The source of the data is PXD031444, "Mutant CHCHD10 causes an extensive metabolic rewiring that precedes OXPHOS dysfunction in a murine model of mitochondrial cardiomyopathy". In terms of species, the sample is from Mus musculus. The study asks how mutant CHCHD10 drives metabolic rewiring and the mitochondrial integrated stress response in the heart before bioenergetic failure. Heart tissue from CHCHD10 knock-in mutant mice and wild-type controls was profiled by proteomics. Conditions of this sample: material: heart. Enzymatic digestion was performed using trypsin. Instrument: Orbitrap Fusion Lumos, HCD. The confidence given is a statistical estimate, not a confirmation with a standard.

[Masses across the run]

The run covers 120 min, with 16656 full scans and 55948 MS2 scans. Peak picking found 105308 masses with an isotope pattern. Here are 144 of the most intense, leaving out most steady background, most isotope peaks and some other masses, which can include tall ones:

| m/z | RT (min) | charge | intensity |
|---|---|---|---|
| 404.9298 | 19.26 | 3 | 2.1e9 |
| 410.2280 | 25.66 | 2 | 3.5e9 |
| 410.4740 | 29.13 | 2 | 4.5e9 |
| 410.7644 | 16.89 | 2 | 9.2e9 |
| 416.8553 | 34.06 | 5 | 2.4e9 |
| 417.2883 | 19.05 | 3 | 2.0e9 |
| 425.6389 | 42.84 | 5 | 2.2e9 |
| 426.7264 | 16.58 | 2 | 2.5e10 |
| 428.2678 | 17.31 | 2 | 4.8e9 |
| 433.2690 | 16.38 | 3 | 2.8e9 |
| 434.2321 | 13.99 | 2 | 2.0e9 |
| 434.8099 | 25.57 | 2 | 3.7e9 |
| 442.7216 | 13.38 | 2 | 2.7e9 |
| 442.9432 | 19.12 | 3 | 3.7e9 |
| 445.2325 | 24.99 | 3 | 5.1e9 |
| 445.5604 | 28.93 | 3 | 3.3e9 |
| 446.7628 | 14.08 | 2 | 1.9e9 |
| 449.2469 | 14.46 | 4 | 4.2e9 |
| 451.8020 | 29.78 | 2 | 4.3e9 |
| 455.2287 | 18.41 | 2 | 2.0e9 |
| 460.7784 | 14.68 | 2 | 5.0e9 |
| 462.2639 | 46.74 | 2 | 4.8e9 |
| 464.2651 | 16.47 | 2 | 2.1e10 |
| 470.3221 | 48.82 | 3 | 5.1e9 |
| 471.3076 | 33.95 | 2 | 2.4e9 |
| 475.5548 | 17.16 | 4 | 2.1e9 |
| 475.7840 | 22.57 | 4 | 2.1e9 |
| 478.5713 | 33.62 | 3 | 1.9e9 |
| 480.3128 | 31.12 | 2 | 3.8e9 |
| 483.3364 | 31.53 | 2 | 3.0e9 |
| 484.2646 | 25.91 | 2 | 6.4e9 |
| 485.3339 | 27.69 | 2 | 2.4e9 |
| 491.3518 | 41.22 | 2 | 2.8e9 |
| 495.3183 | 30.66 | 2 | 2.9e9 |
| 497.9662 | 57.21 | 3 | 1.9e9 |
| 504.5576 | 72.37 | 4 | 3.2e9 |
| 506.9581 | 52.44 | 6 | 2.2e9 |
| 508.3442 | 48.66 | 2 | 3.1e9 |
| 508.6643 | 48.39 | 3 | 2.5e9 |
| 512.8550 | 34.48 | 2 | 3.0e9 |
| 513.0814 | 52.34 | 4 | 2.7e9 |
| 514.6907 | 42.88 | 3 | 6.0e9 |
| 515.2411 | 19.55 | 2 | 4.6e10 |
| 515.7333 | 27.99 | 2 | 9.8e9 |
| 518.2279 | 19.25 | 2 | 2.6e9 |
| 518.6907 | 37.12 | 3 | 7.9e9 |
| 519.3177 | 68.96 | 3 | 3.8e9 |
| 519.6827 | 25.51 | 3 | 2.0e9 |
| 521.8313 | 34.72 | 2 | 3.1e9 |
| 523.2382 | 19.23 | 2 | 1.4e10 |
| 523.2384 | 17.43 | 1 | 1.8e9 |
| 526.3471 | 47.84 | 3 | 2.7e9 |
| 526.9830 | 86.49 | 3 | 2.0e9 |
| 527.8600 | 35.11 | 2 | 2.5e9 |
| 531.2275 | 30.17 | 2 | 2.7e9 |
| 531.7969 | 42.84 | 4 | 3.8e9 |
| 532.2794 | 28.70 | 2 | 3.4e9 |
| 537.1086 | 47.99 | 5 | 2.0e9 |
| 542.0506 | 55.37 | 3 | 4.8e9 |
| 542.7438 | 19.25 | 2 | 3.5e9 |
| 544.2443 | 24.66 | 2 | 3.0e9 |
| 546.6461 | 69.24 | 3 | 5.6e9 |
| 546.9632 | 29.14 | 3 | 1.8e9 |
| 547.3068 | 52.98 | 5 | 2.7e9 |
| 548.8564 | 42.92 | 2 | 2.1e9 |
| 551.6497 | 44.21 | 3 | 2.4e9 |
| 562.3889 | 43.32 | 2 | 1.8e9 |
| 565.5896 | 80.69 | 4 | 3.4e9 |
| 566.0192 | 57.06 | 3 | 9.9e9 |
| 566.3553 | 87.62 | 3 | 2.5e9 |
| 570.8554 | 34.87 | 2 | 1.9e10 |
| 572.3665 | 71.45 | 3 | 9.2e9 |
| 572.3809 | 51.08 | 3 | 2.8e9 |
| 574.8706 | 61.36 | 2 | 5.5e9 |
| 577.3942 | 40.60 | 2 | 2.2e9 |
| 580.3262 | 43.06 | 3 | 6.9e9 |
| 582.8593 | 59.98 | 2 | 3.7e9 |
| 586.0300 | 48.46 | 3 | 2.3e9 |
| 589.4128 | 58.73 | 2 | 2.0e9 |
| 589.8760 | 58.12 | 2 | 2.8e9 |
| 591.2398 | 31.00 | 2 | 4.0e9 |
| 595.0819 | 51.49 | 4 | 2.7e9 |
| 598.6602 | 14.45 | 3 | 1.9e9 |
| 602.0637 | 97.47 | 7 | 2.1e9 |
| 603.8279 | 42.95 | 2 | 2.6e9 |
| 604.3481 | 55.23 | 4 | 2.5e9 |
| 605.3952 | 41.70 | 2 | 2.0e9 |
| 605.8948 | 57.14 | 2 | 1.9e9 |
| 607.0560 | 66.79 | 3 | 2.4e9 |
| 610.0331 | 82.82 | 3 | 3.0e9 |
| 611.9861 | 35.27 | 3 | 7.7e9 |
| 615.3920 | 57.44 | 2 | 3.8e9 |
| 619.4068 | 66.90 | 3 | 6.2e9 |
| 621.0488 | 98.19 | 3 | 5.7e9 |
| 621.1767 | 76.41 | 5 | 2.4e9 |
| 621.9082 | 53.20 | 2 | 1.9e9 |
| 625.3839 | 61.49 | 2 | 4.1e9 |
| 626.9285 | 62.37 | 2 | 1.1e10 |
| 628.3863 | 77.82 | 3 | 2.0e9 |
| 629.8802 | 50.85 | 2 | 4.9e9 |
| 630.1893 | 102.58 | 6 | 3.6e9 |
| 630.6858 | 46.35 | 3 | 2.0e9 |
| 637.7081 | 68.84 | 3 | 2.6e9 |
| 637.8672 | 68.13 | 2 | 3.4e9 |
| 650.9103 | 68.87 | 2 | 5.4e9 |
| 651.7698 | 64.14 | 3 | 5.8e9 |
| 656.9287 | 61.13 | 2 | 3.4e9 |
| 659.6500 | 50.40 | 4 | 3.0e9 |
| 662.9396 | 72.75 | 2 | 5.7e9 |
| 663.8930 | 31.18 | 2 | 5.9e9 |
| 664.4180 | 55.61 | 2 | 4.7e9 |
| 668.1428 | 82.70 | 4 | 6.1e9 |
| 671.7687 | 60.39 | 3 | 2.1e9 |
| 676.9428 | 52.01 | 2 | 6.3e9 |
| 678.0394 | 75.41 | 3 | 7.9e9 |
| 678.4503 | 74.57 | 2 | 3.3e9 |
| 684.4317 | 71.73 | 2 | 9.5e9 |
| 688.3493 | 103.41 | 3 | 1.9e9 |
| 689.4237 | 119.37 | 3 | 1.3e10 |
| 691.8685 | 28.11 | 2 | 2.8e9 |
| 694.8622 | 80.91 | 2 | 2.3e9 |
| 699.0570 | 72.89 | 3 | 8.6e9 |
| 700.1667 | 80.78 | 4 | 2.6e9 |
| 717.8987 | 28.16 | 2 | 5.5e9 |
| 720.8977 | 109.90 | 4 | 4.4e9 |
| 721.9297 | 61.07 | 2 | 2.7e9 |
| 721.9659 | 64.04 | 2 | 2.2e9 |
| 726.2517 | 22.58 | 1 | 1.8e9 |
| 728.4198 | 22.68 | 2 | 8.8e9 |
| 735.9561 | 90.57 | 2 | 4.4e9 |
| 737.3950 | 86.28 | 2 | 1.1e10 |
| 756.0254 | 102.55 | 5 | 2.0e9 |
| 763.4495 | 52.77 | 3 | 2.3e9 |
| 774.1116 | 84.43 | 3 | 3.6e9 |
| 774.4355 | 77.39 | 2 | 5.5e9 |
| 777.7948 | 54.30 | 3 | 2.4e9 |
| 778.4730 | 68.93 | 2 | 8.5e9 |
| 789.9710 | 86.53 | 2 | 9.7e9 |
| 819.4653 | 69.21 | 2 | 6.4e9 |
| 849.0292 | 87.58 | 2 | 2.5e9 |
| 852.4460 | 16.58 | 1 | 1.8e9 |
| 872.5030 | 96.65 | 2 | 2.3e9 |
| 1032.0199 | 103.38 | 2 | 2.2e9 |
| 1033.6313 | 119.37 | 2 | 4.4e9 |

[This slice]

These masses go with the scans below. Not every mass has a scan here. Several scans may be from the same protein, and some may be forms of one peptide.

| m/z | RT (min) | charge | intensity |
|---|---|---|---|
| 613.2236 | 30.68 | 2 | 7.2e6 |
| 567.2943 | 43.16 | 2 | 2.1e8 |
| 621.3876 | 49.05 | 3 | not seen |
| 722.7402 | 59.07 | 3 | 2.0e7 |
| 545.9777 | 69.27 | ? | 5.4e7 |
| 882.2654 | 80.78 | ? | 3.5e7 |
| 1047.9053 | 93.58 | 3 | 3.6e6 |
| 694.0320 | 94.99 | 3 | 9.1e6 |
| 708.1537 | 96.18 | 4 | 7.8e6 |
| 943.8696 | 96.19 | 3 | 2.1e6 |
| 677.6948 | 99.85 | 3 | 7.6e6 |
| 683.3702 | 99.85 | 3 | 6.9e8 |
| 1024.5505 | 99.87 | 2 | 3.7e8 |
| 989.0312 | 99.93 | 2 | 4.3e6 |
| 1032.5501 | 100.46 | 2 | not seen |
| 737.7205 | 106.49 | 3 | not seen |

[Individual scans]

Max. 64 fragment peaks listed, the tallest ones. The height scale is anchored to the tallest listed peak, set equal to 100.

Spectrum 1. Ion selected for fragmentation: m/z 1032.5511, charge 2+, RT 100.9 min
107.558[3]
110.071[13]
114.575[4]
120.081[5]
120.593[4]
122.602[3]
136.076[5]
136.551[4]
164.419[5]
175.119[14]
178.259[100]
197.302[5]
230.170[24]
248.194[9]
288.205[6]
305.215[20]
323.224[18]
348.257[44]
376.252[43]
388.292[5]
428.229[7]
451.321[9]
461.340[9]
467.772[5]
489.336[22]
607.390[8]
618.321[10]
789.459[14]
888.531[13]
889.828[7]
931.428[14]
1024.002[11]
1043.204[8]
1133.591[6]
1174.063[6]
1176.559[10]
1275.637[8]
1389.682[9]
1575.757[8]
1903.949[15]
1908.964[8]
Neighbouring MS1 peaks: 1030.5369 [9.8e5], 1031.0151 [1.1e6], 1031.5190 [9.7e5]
Peak labels: 175.119 -> y1, 618.321 -> y5, 1176.559 -> y9, 1275.637 -> y10, 1389.682 -> y11, 1575.757 -> y12, 376.252 -> b1, 489.336 -> b2, 789.459 -> b4, 888.531 -> b5, 931.428 -> y7-H2O, 348.257 -> a1, 461.340 -> a2, 305.215 -> intact tag
Rank 1: (+304.21)-AIWNVINW(+15.99)ENVTER, 70%

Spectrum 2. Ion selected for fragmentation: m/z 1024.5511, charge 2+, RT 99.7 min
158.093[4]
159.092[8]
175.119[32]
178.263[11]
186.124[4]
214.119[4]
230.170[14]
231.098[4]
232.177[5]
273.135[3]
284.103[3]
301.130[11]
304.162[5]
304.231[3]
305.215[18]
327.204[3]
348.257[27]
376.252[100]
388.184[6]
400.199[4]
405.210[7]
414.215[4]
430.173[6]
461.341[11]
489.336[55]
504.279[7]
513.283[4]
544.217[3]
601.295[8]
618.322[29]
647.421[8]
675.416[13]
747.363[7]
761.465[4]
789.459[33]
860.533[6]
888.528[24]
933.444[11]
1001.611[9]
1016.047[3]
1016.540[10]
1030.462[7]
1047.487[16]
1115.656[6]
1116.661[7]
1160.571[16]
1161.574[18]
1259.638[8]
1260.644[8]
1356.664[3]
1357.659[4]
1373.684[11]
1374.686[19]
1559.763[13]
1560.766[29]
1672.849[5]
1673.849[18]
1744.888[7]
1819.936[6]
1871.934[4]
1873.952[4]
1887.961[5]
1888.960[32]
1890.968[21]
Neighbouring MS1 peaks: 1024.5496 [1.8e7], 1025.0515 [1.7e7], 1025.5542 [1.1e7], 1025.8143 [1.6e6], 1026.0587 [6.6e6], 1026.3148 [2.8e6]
Peak labels: 175.119 -> y1, 304.162 -> y2, 405.210 -> y3, 504.279 -> y4, 618.322 -> y5, 747.363 -> y6, 933.444 -> y7, 1047.487 -> y8, 1160.571 -> y9, 1259.638 -> y10, 1373.684 -> y11, 1559.763 -> y12, 1672.849 -> y13, 376.252 -> b1, 489.336 -> b2, 675.416 -> b3, 789.459 -> b4, 888.528 -> b5, 1001.611 -> b6, 1115.656 -> b7, 158.093 -> y1-NH3, 388.184 -> y3-NH3, 601.295 -> y5-NH3, 1030.462 -> y8-NH3, 1356.664 -> y11-NH3, 348.257 -> a1, 461.341 -> a2, 647.421 -> a3, 761.465 -> a4, 860.533 -> a5, 186.124 -> int(NV-CO), 214.119 -> int(NV), 231.098 -> int(TE), 273.135 -> int(WN-CO), 301.130 -> int(WN), 327.204 -> int(NVI), 400.199 -> int(WNV), 414.215 -> int(IWN), 430.173 -> int(NWE), 513.283 -> int(IWNV), 544.217 -> int(NWEN), 159.092 -> imm. W, 305.215 -> intact tag, 1116.661 -> b7 iso1, 1161.574 -> y9 iso1, 1260.644 -> y10 iso1, 1357.659 -> y11-NH3 iso1
Rank 1: (+304.21)-AIWNVINWENVTER, 99%

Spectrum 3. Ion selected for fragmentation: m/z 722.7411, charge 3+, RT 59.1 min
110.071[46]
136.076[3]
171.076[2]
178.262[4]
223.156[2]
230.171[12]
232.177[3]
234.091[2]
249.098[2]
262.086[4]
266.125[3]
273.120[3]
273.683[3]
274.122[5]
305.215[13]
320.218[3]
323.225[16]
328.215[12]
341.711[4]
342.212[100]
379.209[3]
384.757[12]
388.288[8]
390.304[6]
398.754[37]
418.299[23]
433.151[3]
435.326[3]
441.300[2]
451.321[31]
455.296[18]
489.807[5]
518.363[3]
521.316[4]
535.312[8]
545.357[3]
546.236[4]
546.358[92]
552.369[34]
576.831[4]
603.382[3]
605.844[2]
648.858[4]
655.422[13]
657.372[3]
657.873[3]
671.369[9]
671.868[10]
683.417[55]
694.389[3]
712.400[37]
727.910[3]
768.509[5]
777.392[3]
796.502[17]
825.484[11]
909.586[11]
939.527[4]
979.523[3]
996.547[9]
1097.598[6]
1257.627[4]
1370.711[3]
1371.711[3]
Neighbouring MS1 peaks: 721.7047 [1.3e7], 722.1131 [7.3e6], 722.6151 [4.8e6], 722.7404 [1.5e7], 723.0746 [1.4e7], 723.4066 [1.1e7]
Peak labels: 451.321 -> y1, 552.369 -> y2, 712.400 -> y3, 825.484 -> y4, 939.527 -> y5, 996.547 -> y6, 1097.598 -> y7, 1257.627 -> y8, 1370.711 -> y9, 418.299 -> b1, 546.358 -> b2, 683.417 -> b3, 342.212 -> b3^2+, 796.502 -> b4, 398.754 -> b4^2+, 909.586 -> b5, 455.296 -> b5^2+, 535.312 -> b6^2+, 671.369 -> b9^2+, 727.910 -> b10^2+, 694.389 -> y3-H2O, 979.523 -> y6-NH3, 576.831 -> b7-H2O^2+, 390.304 -> a1, 518.363 -> a2, 655.422 -> a3, 768.509 -> a4, 234.091 -> int(C(+57.02)T-CO), 262.086 -> int(C(+57.02)T), 266.125 -> int(QH), 273.120 -> int(TGN), 274.122 -> int(LC(+57.02)), 379.209 -> int(QHI), 433.151 -> int(C(+57.02)TGN), 110.071 -> imm. H, 305.215 -> intact tag, 671.868 -> b9^2+ iso1, 1371.711 -> y9 iso1
Rank 1: (+304.21)-IQHILC(+57.02)TGNLC(+57.02)TK(+304.21), 99%

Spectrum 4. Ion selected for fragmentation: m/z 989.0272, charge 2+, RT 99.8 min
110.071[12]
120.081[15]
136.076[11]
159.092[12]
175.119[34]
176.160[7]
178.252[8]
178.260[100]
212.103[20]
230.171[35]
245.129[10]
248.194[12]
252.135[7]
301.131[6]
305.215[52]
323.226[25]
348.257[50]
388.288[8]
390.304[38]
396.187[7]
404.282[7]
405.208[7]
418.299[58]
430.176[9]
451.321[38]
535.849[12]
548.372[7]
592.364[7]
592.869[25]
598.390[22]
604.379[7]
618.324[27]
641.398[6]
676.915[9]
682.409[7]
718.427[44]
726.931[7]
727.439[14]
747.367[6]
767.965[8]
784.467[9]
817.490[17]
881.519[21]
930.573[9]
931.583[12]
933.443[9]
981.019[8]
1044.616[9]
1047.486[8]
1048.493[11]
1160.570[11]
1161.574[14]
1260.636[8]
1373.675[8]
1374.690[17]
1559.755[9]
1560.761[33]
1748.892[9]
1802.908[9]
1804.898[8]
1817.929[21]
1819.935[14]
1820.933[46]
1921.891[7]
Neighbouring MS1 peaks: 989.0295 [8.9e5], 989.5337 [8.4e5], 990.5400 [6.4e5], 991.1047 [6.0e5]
Against scan 2, the neutral mass is about 71.05 Da lighter. Recurring here: scan 2's y3, y5, y6, y7, y8, y9, y11 and y12. Shifted by that mass: scan 2's b2 to 418.299 (b1 here), b3 to 604.379 (b2 here), b4 to 718.427 (b3 here), b5 to 817.490 (b4 here), b6 to 930.573 (b5 here).
Peak labels: 175.119 -> y1, 405.208 -> y3, 618.324 -> y5, 747.367 -> y6, 933.443 -> y7, 1047.486 -> y8, 1160.570 -> y9, 1373.675 -> y11, 1559.755 -> y12, 418.299 -> b1, 604.379 -> b2, 718.427 -> b3, 817.490 -> b4, 930.573 -> b5, 1044.616 -> b6, 390.304 -> a1, 430.176 -> int(NWE), 159.092 -> imm. W, 305.215 -> intact tag, 1161.574 -> y9 iso1
Rank 1: (+304.21)-IWNVINWENVTER, 99%

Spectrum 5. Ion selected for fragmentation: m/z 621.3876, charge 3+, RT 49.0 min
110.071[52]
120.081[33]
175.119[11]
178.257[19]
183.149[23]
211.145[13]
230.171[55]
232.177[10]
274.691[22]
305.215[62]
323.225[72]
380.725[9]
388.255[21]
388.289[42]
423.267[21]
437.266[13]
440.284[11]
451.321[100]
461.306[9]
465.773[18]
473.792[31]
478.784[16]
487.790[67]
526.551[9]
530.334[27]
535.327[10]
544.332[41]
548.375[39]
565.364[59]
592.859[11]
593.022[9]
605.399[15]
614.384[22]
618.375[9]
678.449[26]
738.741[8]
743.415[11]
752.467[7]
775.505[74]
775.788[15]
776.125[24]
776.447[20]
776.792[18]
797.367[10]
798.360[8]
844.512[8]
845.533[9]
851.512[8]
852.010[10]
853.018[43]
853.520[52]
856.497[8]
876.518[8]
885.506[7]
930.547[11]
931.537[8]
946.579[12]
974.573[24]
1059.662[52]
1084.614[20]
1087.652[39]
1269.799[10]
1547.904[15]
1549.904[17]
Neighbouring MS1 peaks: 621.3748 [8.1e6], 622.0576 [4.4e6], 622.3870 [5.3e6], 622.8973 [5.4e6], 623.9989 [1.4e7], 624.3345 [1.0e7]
Peak labels: 451.321 -> y1, 565.364 -> y2, 678.449 -> y3, 775.505 -> y4, 388.255 -> y4^2+, 380.725 -> b4^2+, 437.266 -> b5^2+, 974.573 -> b6, 487.790 -> b6^2+, 1087.652 -> b7, 544.332 -> b7^2+, 592.859 -> b8^2+, 743.415 -> b4-NH3, 856.497 -> b5-NH3, 478.784 -> b6-H2O^2+, 535.327 -> b7-H2O^2+, 946.579 -> a6, 1059.662 -> a7, 305.215 -> intact tag
Rank 1: (+304.21)-RQGNLTLPLNK(+304.21), 99%

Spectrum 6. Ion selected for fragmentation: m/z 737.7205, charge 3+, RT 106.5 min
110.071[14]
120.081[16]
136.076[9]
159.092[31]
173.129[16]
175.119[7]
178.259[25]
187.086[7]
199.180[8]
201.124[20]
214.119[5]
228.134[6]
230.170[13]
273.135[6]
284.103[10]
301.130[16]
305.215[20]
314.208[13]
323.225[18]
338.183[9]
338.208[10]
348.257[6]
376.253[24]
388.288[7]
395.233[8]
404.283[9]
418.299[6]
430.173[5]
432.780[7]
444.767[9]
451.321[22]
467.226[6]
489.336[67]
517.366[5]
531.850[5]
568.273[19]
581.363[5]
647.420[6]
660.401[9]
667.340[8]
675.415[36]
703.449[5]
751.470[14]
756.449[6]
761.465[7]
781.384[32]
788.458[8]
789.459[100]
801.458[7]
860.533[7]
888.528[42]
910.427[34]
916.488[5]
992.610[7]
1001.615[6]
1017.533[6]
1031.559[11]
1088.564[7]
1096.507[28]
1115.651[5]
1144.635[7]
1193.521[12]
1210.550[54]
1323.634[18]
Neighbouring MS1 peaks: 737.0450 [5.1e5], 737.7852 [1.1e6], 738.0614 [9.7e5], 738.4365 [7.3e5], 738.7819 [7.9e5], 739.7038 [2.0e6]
Relative to scan 2, this peptide measures about 163.05 Da heavier. The peaks in common include scan 2's b1, b2, b3, b4, b5, b6 and b7. Shifted by that mass: that scan's y2 to 467.226 (y3 here), y3 to 568.273 (y4 here), y4 to 667.340 (y5 here), y5 to 781.384 (y6 here), y6 to 910.427 (y7 here).
Peak labels: 338.183 -> y2, 467.226 -> y3, 568.273 -> y4, 667.340 -> y5, 781.384 -> y6, 910.427 -> y7, 1096.507 -> y8, 1210.550 -> y9, 1323.634 -> y10, 376.253 -> b1, 489.336 -> b2, 675.415 -> b3, 789.459 -> b4, 888.528 -> b5, 1001.615 -> b6, 1115.651 -> b7, 1193.521 -> y9-NH3, 348.257 -> a1, 647.420 -> a3, 761.465 -> a4, 860.533 -> a5, 173.129 -> int(VT-CO), 201.124 -> int(VT), 214.119 -> int(NV), 228.134 -> int(IN), 273.135 -> int(WN-CO), 301.130 -> int(WN), 430.173 -> int(NWE), 136.076 -> imm. Y, 159.092 -> imm. W, 305.215 -> intact tag
Rank 1: (+304.21)-AIWNVINWENVTERY, 99%

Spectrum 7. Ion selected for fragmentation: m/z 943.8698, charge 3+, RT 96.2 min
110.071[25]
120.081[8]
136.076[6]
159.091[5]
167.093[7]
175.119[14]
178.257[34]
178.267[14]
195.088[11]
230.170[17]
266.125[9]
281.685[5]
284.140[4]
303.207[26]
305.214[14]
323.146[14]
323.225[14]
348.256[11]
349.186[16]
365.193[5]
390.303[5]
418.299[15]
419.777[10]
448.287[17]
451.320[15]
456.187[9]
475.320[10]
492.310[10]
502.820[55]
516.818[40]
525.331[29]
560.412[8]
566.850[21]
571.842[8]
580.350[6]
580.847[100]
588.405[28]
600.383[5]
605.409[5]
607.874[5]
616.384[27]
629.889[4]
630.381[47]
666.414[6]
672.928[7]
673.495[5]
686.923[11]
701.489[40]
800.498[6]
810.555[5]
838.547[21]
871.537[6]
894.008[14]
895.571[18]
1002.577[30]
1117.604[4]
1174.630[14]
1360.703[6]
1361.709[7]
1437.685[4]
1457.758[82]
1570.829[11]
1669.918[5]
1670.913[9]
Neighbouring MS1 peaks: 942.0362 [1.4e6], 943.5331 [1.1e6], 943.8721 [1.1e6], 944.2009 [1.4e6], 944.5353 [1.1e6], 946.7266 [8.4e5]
Peak labels: 175.119 -> y1, 600.383 -> y5, 800.498 -> y7, 871.537 -> y8, 1002.577 -> y9, 1117.604 -> y10, 1174.630 -> y11, 1360.703 -> y12, 1457.758 -> y13, 1570.829 -> y14, 1669.918 -> y15, 418.299 -> b1, 475.320 -> b2, 588.405 -> b3, 701.489 -> b4, 838.547 -> b5, 419.777 -> b5^2+, 895.571 -> b6, 448.287 -> b6^2+, 516.818 -> b7^2+, 580.847 -> b8^2+, 630.381 -> b9^2+, 686.923 -> b10^2+, 571.842 -> b8-H2O^2+, 390.303 -> a1, 560.412 -> a3, 673.495 -> a4, 810.555 -> a5, 167.093 -> int(HG-CO), 195.088 -> int(HG), 266.125 -> int(HQ), 284.140 -> int(PW), 323.146 -> int(GHQ), 365.193 -> int(HQV), 456.187 -> int(PWGD), 110.071 -> imm. H, 159.091 -> imm. W, 305.214 -> intact tag, 1361.709 -> y12 iso1, 1670.913 -> y15 iso1
Rank 1: (+304.21)-IGLIHGHQVIPWGDMASLALLQR, 99%

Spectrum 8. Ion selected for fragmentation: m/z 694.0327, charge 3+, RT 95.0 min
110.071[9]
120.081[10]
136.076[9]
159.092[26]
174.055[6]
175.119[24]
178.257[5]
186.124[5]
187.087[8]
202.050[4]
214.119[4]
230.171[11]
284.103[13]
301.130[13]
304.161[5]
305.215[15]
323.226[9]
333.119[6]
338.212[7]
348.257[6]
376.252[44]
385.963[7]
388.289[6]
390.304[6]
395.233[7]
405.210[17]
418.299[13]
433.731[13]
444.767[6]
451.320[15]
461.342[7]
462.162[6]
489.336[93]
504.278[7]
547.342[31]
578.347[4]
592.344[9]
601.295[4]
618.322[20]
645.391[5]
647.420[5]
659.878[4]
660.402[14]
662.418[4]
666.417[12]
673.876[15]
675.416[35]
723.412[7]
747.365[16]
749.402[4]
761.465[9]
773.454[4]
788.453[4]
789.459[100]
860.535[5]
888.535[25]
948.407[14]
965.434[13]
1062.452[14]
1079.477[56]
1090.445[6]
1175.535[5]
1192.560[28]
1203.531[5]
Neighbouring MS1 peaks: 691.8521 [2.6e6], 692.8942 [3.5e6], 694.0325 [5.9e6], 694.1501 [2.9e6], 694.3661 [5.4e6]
Relative to scan 2, this peptide measures about 31.99 Da heavier. Recurring here: scan 2's b4, b5, y1, y2, y3, y4, y5 and y6. Shifted by that mass: scan 2's y7 to 965.434, y8 to 1079.477, y9 to 1192.560.
Peak labels: 175.119 -> y1, 304.161 -> y2, 405.210 -> y3, 504.278 -> y4, 618.322 -> y5, 747.365 -> y6, 965.434 -> y7, 1079.477 -> y8, 1192.560 -> y9, 376.252 -> b1, 489.336 -> b2, 675.416 -> b3, 789.459 -> b4, 888.535 -> b5, 601.295 -> y5-NH3, 948.407 -> y7-NH3, 1062.452 -> y8-NH3, 1175.535 -> y9-NH3, 348.257 -> a1, 461.342 -> a2, 647.420 -> a3, 761.465 -> a4, 860.535 -> a5, 186.124 -> int(NV-CO), 214.119 -> int(NV), 301.130 -> int(WN), 333.119 -> int(NW(+31.99)), 462.162 -> int(NW(+31.99)E), 159.092 -> imm. W, 305.215 -> intact tag
Rank 1: (+304.21)-AIWNVINW(+31.99)ENVTER, 90%

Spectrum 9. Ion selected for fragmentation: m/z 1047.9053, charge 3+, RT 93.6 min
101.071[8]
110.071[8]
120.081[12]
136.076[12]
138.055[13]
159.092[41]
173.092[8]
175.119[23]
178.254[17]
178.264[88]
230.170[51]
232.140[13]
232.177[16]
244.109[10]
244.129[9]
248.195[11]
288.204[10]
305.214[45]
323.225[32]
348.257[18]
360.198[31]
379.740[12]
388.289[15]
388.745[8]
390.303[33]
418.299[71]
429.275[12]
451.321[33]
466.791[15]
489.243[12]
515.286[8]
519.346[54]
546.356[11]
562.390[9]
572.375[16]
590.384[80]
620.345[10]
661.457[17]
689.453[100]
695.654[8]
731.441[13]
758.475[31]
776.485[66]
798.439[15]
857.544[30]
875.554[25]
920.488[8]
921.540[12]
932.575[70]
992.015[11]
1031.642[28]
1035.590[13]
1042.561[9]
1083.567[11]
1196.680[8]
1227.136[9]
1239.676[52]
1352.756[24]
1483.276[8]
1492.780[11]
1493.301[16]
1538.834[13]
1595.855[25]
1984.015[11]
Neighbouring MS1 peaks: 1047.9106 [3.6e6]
Peak labels: 175.119 -> y1, 232.140 -> y2, 360.198 -> y3, 489.243 -> y4, 921.540 -> y5, 1035.590 -> y6, 1239.676 -> y8, 620.345 -> y8^2+, 1352.756 -> y9, 1538.834 -> y10, 1595.855 -> y11, 798.439 -> y11^2+, 992.015 -> y15^2+, 1227.136 -> y20^2+, 418.299 -> b1, 519.346 -> b2, 590.384 -> b3, 689.453 -> b4, 776.485 -> b5, 875.554 -> b6, 932.575 -> b7, 1031.642 -> b8, 572.375 -> b3-H2O, 758.475 -> b5-H2O, 857.544 -> b6-H2O, 390.303 -> a1, 562.390 -> a3, 661.457 -> a4, 173.092 -> int(TA), 244.109 -> int(GW), 244.129 -> int(SVG), 101.071 -> imm. Q, 120.081 -> imm. F, 159.092 -> imm. W, 305.214 -> intact tag
Rank 1: (+304.21)-LTAVSVGVQGSGWGWLGFNK(+304.21)EQGR, 99%

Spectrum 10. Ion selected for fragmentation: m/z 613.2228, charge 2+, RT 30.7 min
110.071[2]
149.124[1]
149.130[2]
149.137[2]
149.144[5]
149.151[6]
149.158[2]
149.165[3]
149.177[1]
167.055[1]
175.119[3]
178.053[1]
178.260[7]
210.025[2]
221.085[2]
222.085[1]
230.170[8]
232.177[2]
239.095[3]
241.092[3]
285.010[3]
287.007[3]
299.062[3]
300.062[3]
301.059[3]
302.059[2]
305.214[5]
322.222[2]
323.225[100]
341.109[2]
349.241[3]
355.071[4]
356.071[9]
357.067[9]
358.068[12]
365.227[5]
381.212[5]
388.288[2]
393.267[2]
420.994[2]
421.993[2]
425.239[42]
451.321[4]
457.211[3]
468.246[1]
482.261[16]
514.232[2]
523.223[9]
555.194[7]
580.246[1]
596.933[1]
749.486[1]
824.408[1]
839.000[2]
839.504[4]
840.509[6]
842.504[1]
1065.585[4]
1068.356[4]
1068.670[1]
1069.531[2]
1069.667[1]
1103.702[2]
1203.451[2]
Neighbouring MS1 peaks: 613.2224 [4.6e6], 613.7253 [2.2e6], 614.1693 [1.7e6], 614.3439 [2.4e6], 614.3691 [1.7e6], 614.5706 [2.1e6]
Peak labels: no assignments
Rank 1: unassigned

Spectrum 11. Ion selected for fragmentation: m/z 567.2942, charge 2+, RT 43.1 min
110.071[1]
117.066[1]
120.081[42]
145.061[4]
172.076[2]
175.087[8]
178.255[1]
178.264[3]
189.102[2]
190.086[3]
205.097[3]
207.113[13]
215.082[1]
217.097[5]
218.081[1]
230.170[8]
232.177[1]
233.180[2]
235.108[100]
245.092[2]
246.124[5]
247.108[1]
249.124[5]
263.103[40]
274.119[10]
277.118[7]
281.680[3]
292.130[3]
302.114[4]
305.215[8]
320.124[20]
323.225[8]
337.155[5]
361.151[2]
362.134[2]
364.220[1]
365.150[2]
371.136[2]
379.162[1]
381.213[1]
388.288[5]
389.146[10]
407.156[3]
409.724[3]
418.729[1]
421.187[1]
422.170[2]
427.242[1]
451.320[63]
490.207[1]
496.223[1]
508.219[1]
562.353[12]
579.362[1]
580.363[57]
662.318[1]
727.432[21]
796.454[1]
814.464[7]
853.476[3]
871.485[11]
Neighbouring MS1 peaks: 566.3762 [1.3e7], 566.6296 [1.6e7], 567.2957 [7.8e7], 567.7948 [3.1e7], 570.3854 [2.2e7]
Peak labels: 451.320 -> y1, 580.363 -> y2, 727.432 -> y3, 814.464 -> y4, 871.485 -> y5, 263.103 -> b2, 320.124 -> b3, 407.156 -> b4, 562.353 -> y2-H2O, 796.454 -> y4-H2O, 853.476 -> y5-H2O, 427.242 -> y5-H2O^2+, 245.092 -> b2-H2O, 302.114 -> b3-H2O, 389.146 -> b4-H2O, 235.108 -> a2, 292.130 -> a3, 379.162 -> a4, 117.066 -> int(GS-CO), 145.061 -> int(GS), 205.097 -> int(FG), 249.124 -> int(FE-CO), 277.118 -> int(FE), 120.081 -> imm. F, 305.215 -> intact tag
Rank 1: DFGSFEK(+304.21), 98%

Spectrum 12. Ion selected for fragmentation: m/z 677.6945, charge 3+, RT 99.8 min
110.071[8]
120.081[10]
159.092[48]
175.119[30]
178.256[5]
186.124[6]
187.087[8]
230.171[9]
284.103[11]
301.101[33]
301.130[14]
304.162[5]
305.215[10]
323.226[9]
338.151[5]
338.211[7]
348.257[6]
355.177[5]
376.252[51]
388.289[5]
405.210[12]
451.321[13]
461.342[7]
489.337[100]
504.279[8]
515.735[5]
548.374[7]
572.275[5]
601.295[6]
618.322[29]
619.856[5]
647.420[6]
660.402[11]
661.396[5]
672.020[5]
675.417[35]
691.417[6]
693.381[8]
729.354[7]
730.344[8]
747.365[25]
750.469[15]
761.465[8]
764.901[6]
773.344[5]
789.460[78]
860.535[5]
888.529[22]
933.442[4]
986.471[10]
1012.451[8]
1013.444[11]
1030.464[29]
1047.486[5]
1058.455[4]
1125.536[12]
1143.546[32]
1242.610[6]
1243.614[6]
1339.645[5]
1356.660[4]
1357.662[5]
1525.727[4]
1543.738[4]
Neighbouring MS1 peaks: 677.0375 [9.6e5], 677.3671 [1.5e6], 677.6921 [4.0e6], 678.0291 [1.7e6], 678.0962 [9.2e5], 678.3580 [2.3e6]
Compared with scan 2, the neutral mass is about 17.03 Da lighter. Recurring here: scan 2's b5, y1, y2, y3, y4, y5, y6 and y7. Shifted by that mass: that scan's y8 to 1030.464, y9 to 1143.546, y10 to 1242.610, y11 to 1356.660.
Peak labels: 175.119 -> y1, 304.162 -> y2, 405.210 -> y3, 504.279 -> y4, 618.322 -> y5, 747.365 -> y6, 933.442 -> y7, 1030.464 -> y8, 515.735 -> y8^2+, 1143.546 -> y9, 572.275 -> y9^2+, 1242.610 -> y10, 1356.660 -> y11, 376.252 -> b1, 489.337 -> b2, 675.417 -> b3, 789.460 -> b4, 888.529 -> b5, 601.295 -> y5-NH3, 729.354 -> y6-H2O, 730.344 -> y6-NH3, 1012.451 -> y8-H2O, 1013.444 -> y8-NH3, 1125.536 -> y9-H2O, 348.257 -> a1, 461.342 -> a2, 647.420 -> a3, 761.465 -> a4, 860.535 -> a5, 672.020 -> precursor-NH3^3+, 284.103 -> int(N(-17.03)W), 301.130 -> int(WN), 159.092 -> imm. W, 305.215 -> intact tag, 1243.614 -> y10 iso1, 1357.662 -> y11 iso1
Rank 1: (+304.21)-AIWNVIN(-17.03)WENVTER, 75%

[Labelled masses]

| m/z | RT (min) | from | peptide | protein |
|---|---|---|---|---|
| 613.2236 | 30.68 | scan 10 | unknown | - |
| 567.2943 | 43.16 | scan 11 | DFGSFEK(+304.21) | Sod2 |
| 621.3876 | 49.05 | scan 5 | (+304.21)-RQGNLTLPLNK(+304.21) | Nadk2 |
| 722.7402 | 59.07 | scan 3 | (+304.21)-IQHILC(+57.02)TGNLC(+57.02)TK(+304.21) | Vps29 |
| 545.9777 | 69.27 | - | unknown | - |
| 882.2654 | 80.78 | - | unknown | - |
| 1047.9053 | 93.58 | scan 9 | (+304.21)-LTAVSVGVQGSGWGWLGFNK(+304.21)EQGR | Sod2 |
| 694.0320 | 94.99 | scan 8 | (+304.21)-AIWNVINW(+31.99)ENVTER | Sod2 |
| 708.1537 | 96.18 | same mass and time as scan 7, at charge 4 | (+304.21)-IGLIHGHQVIPWGDMASLALLQR | Vps29 |
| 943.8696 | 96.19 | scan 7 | (+304.21)-IGLIHGHQVIPWGDMASLALLQR | Vps29 |
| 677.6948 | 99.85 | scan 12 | (+304.21)-AIWNVIN(-17.03)WENVTER (uncertain) | Sod2, if the peptide is right |
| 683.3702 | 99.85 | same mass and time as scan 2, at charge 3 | (+304.21)-AIWNVINWENVTER | Sod2 |
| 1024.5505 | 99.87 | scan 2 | (+304.21)-AIWNVINWENVTER | Sod2 |
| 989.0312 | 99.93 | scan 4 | (+304.21)-IWNVINWENVTER | Sod2 |
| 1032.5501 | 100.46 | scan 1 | (+304.21)-AIWNVINW(+15.99)ENVTER (uncertain) | Sod2, if the peptide is right |
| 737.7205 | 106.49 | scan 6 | (+304.21)-AIWNVINWENVTERY | Sod2 |

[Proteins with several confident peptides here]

- Scans 2, 4, 6, 8, 9 and 11: 5 peptides of Superoxide dismutase [Mn], mitochondrial (Sod2, P09671). These scans cover residues 124-130, 135-158 and 203-217 of its 222 residues. Scans 1 and 12 may belong here too.
- Scans 3 and 7: 2 peptides of Vacuolar protein sorting-associated protein 29 (Vps29, Q9QZ88). These scans cover residues 31-43 and 82-104 of its 182 residues.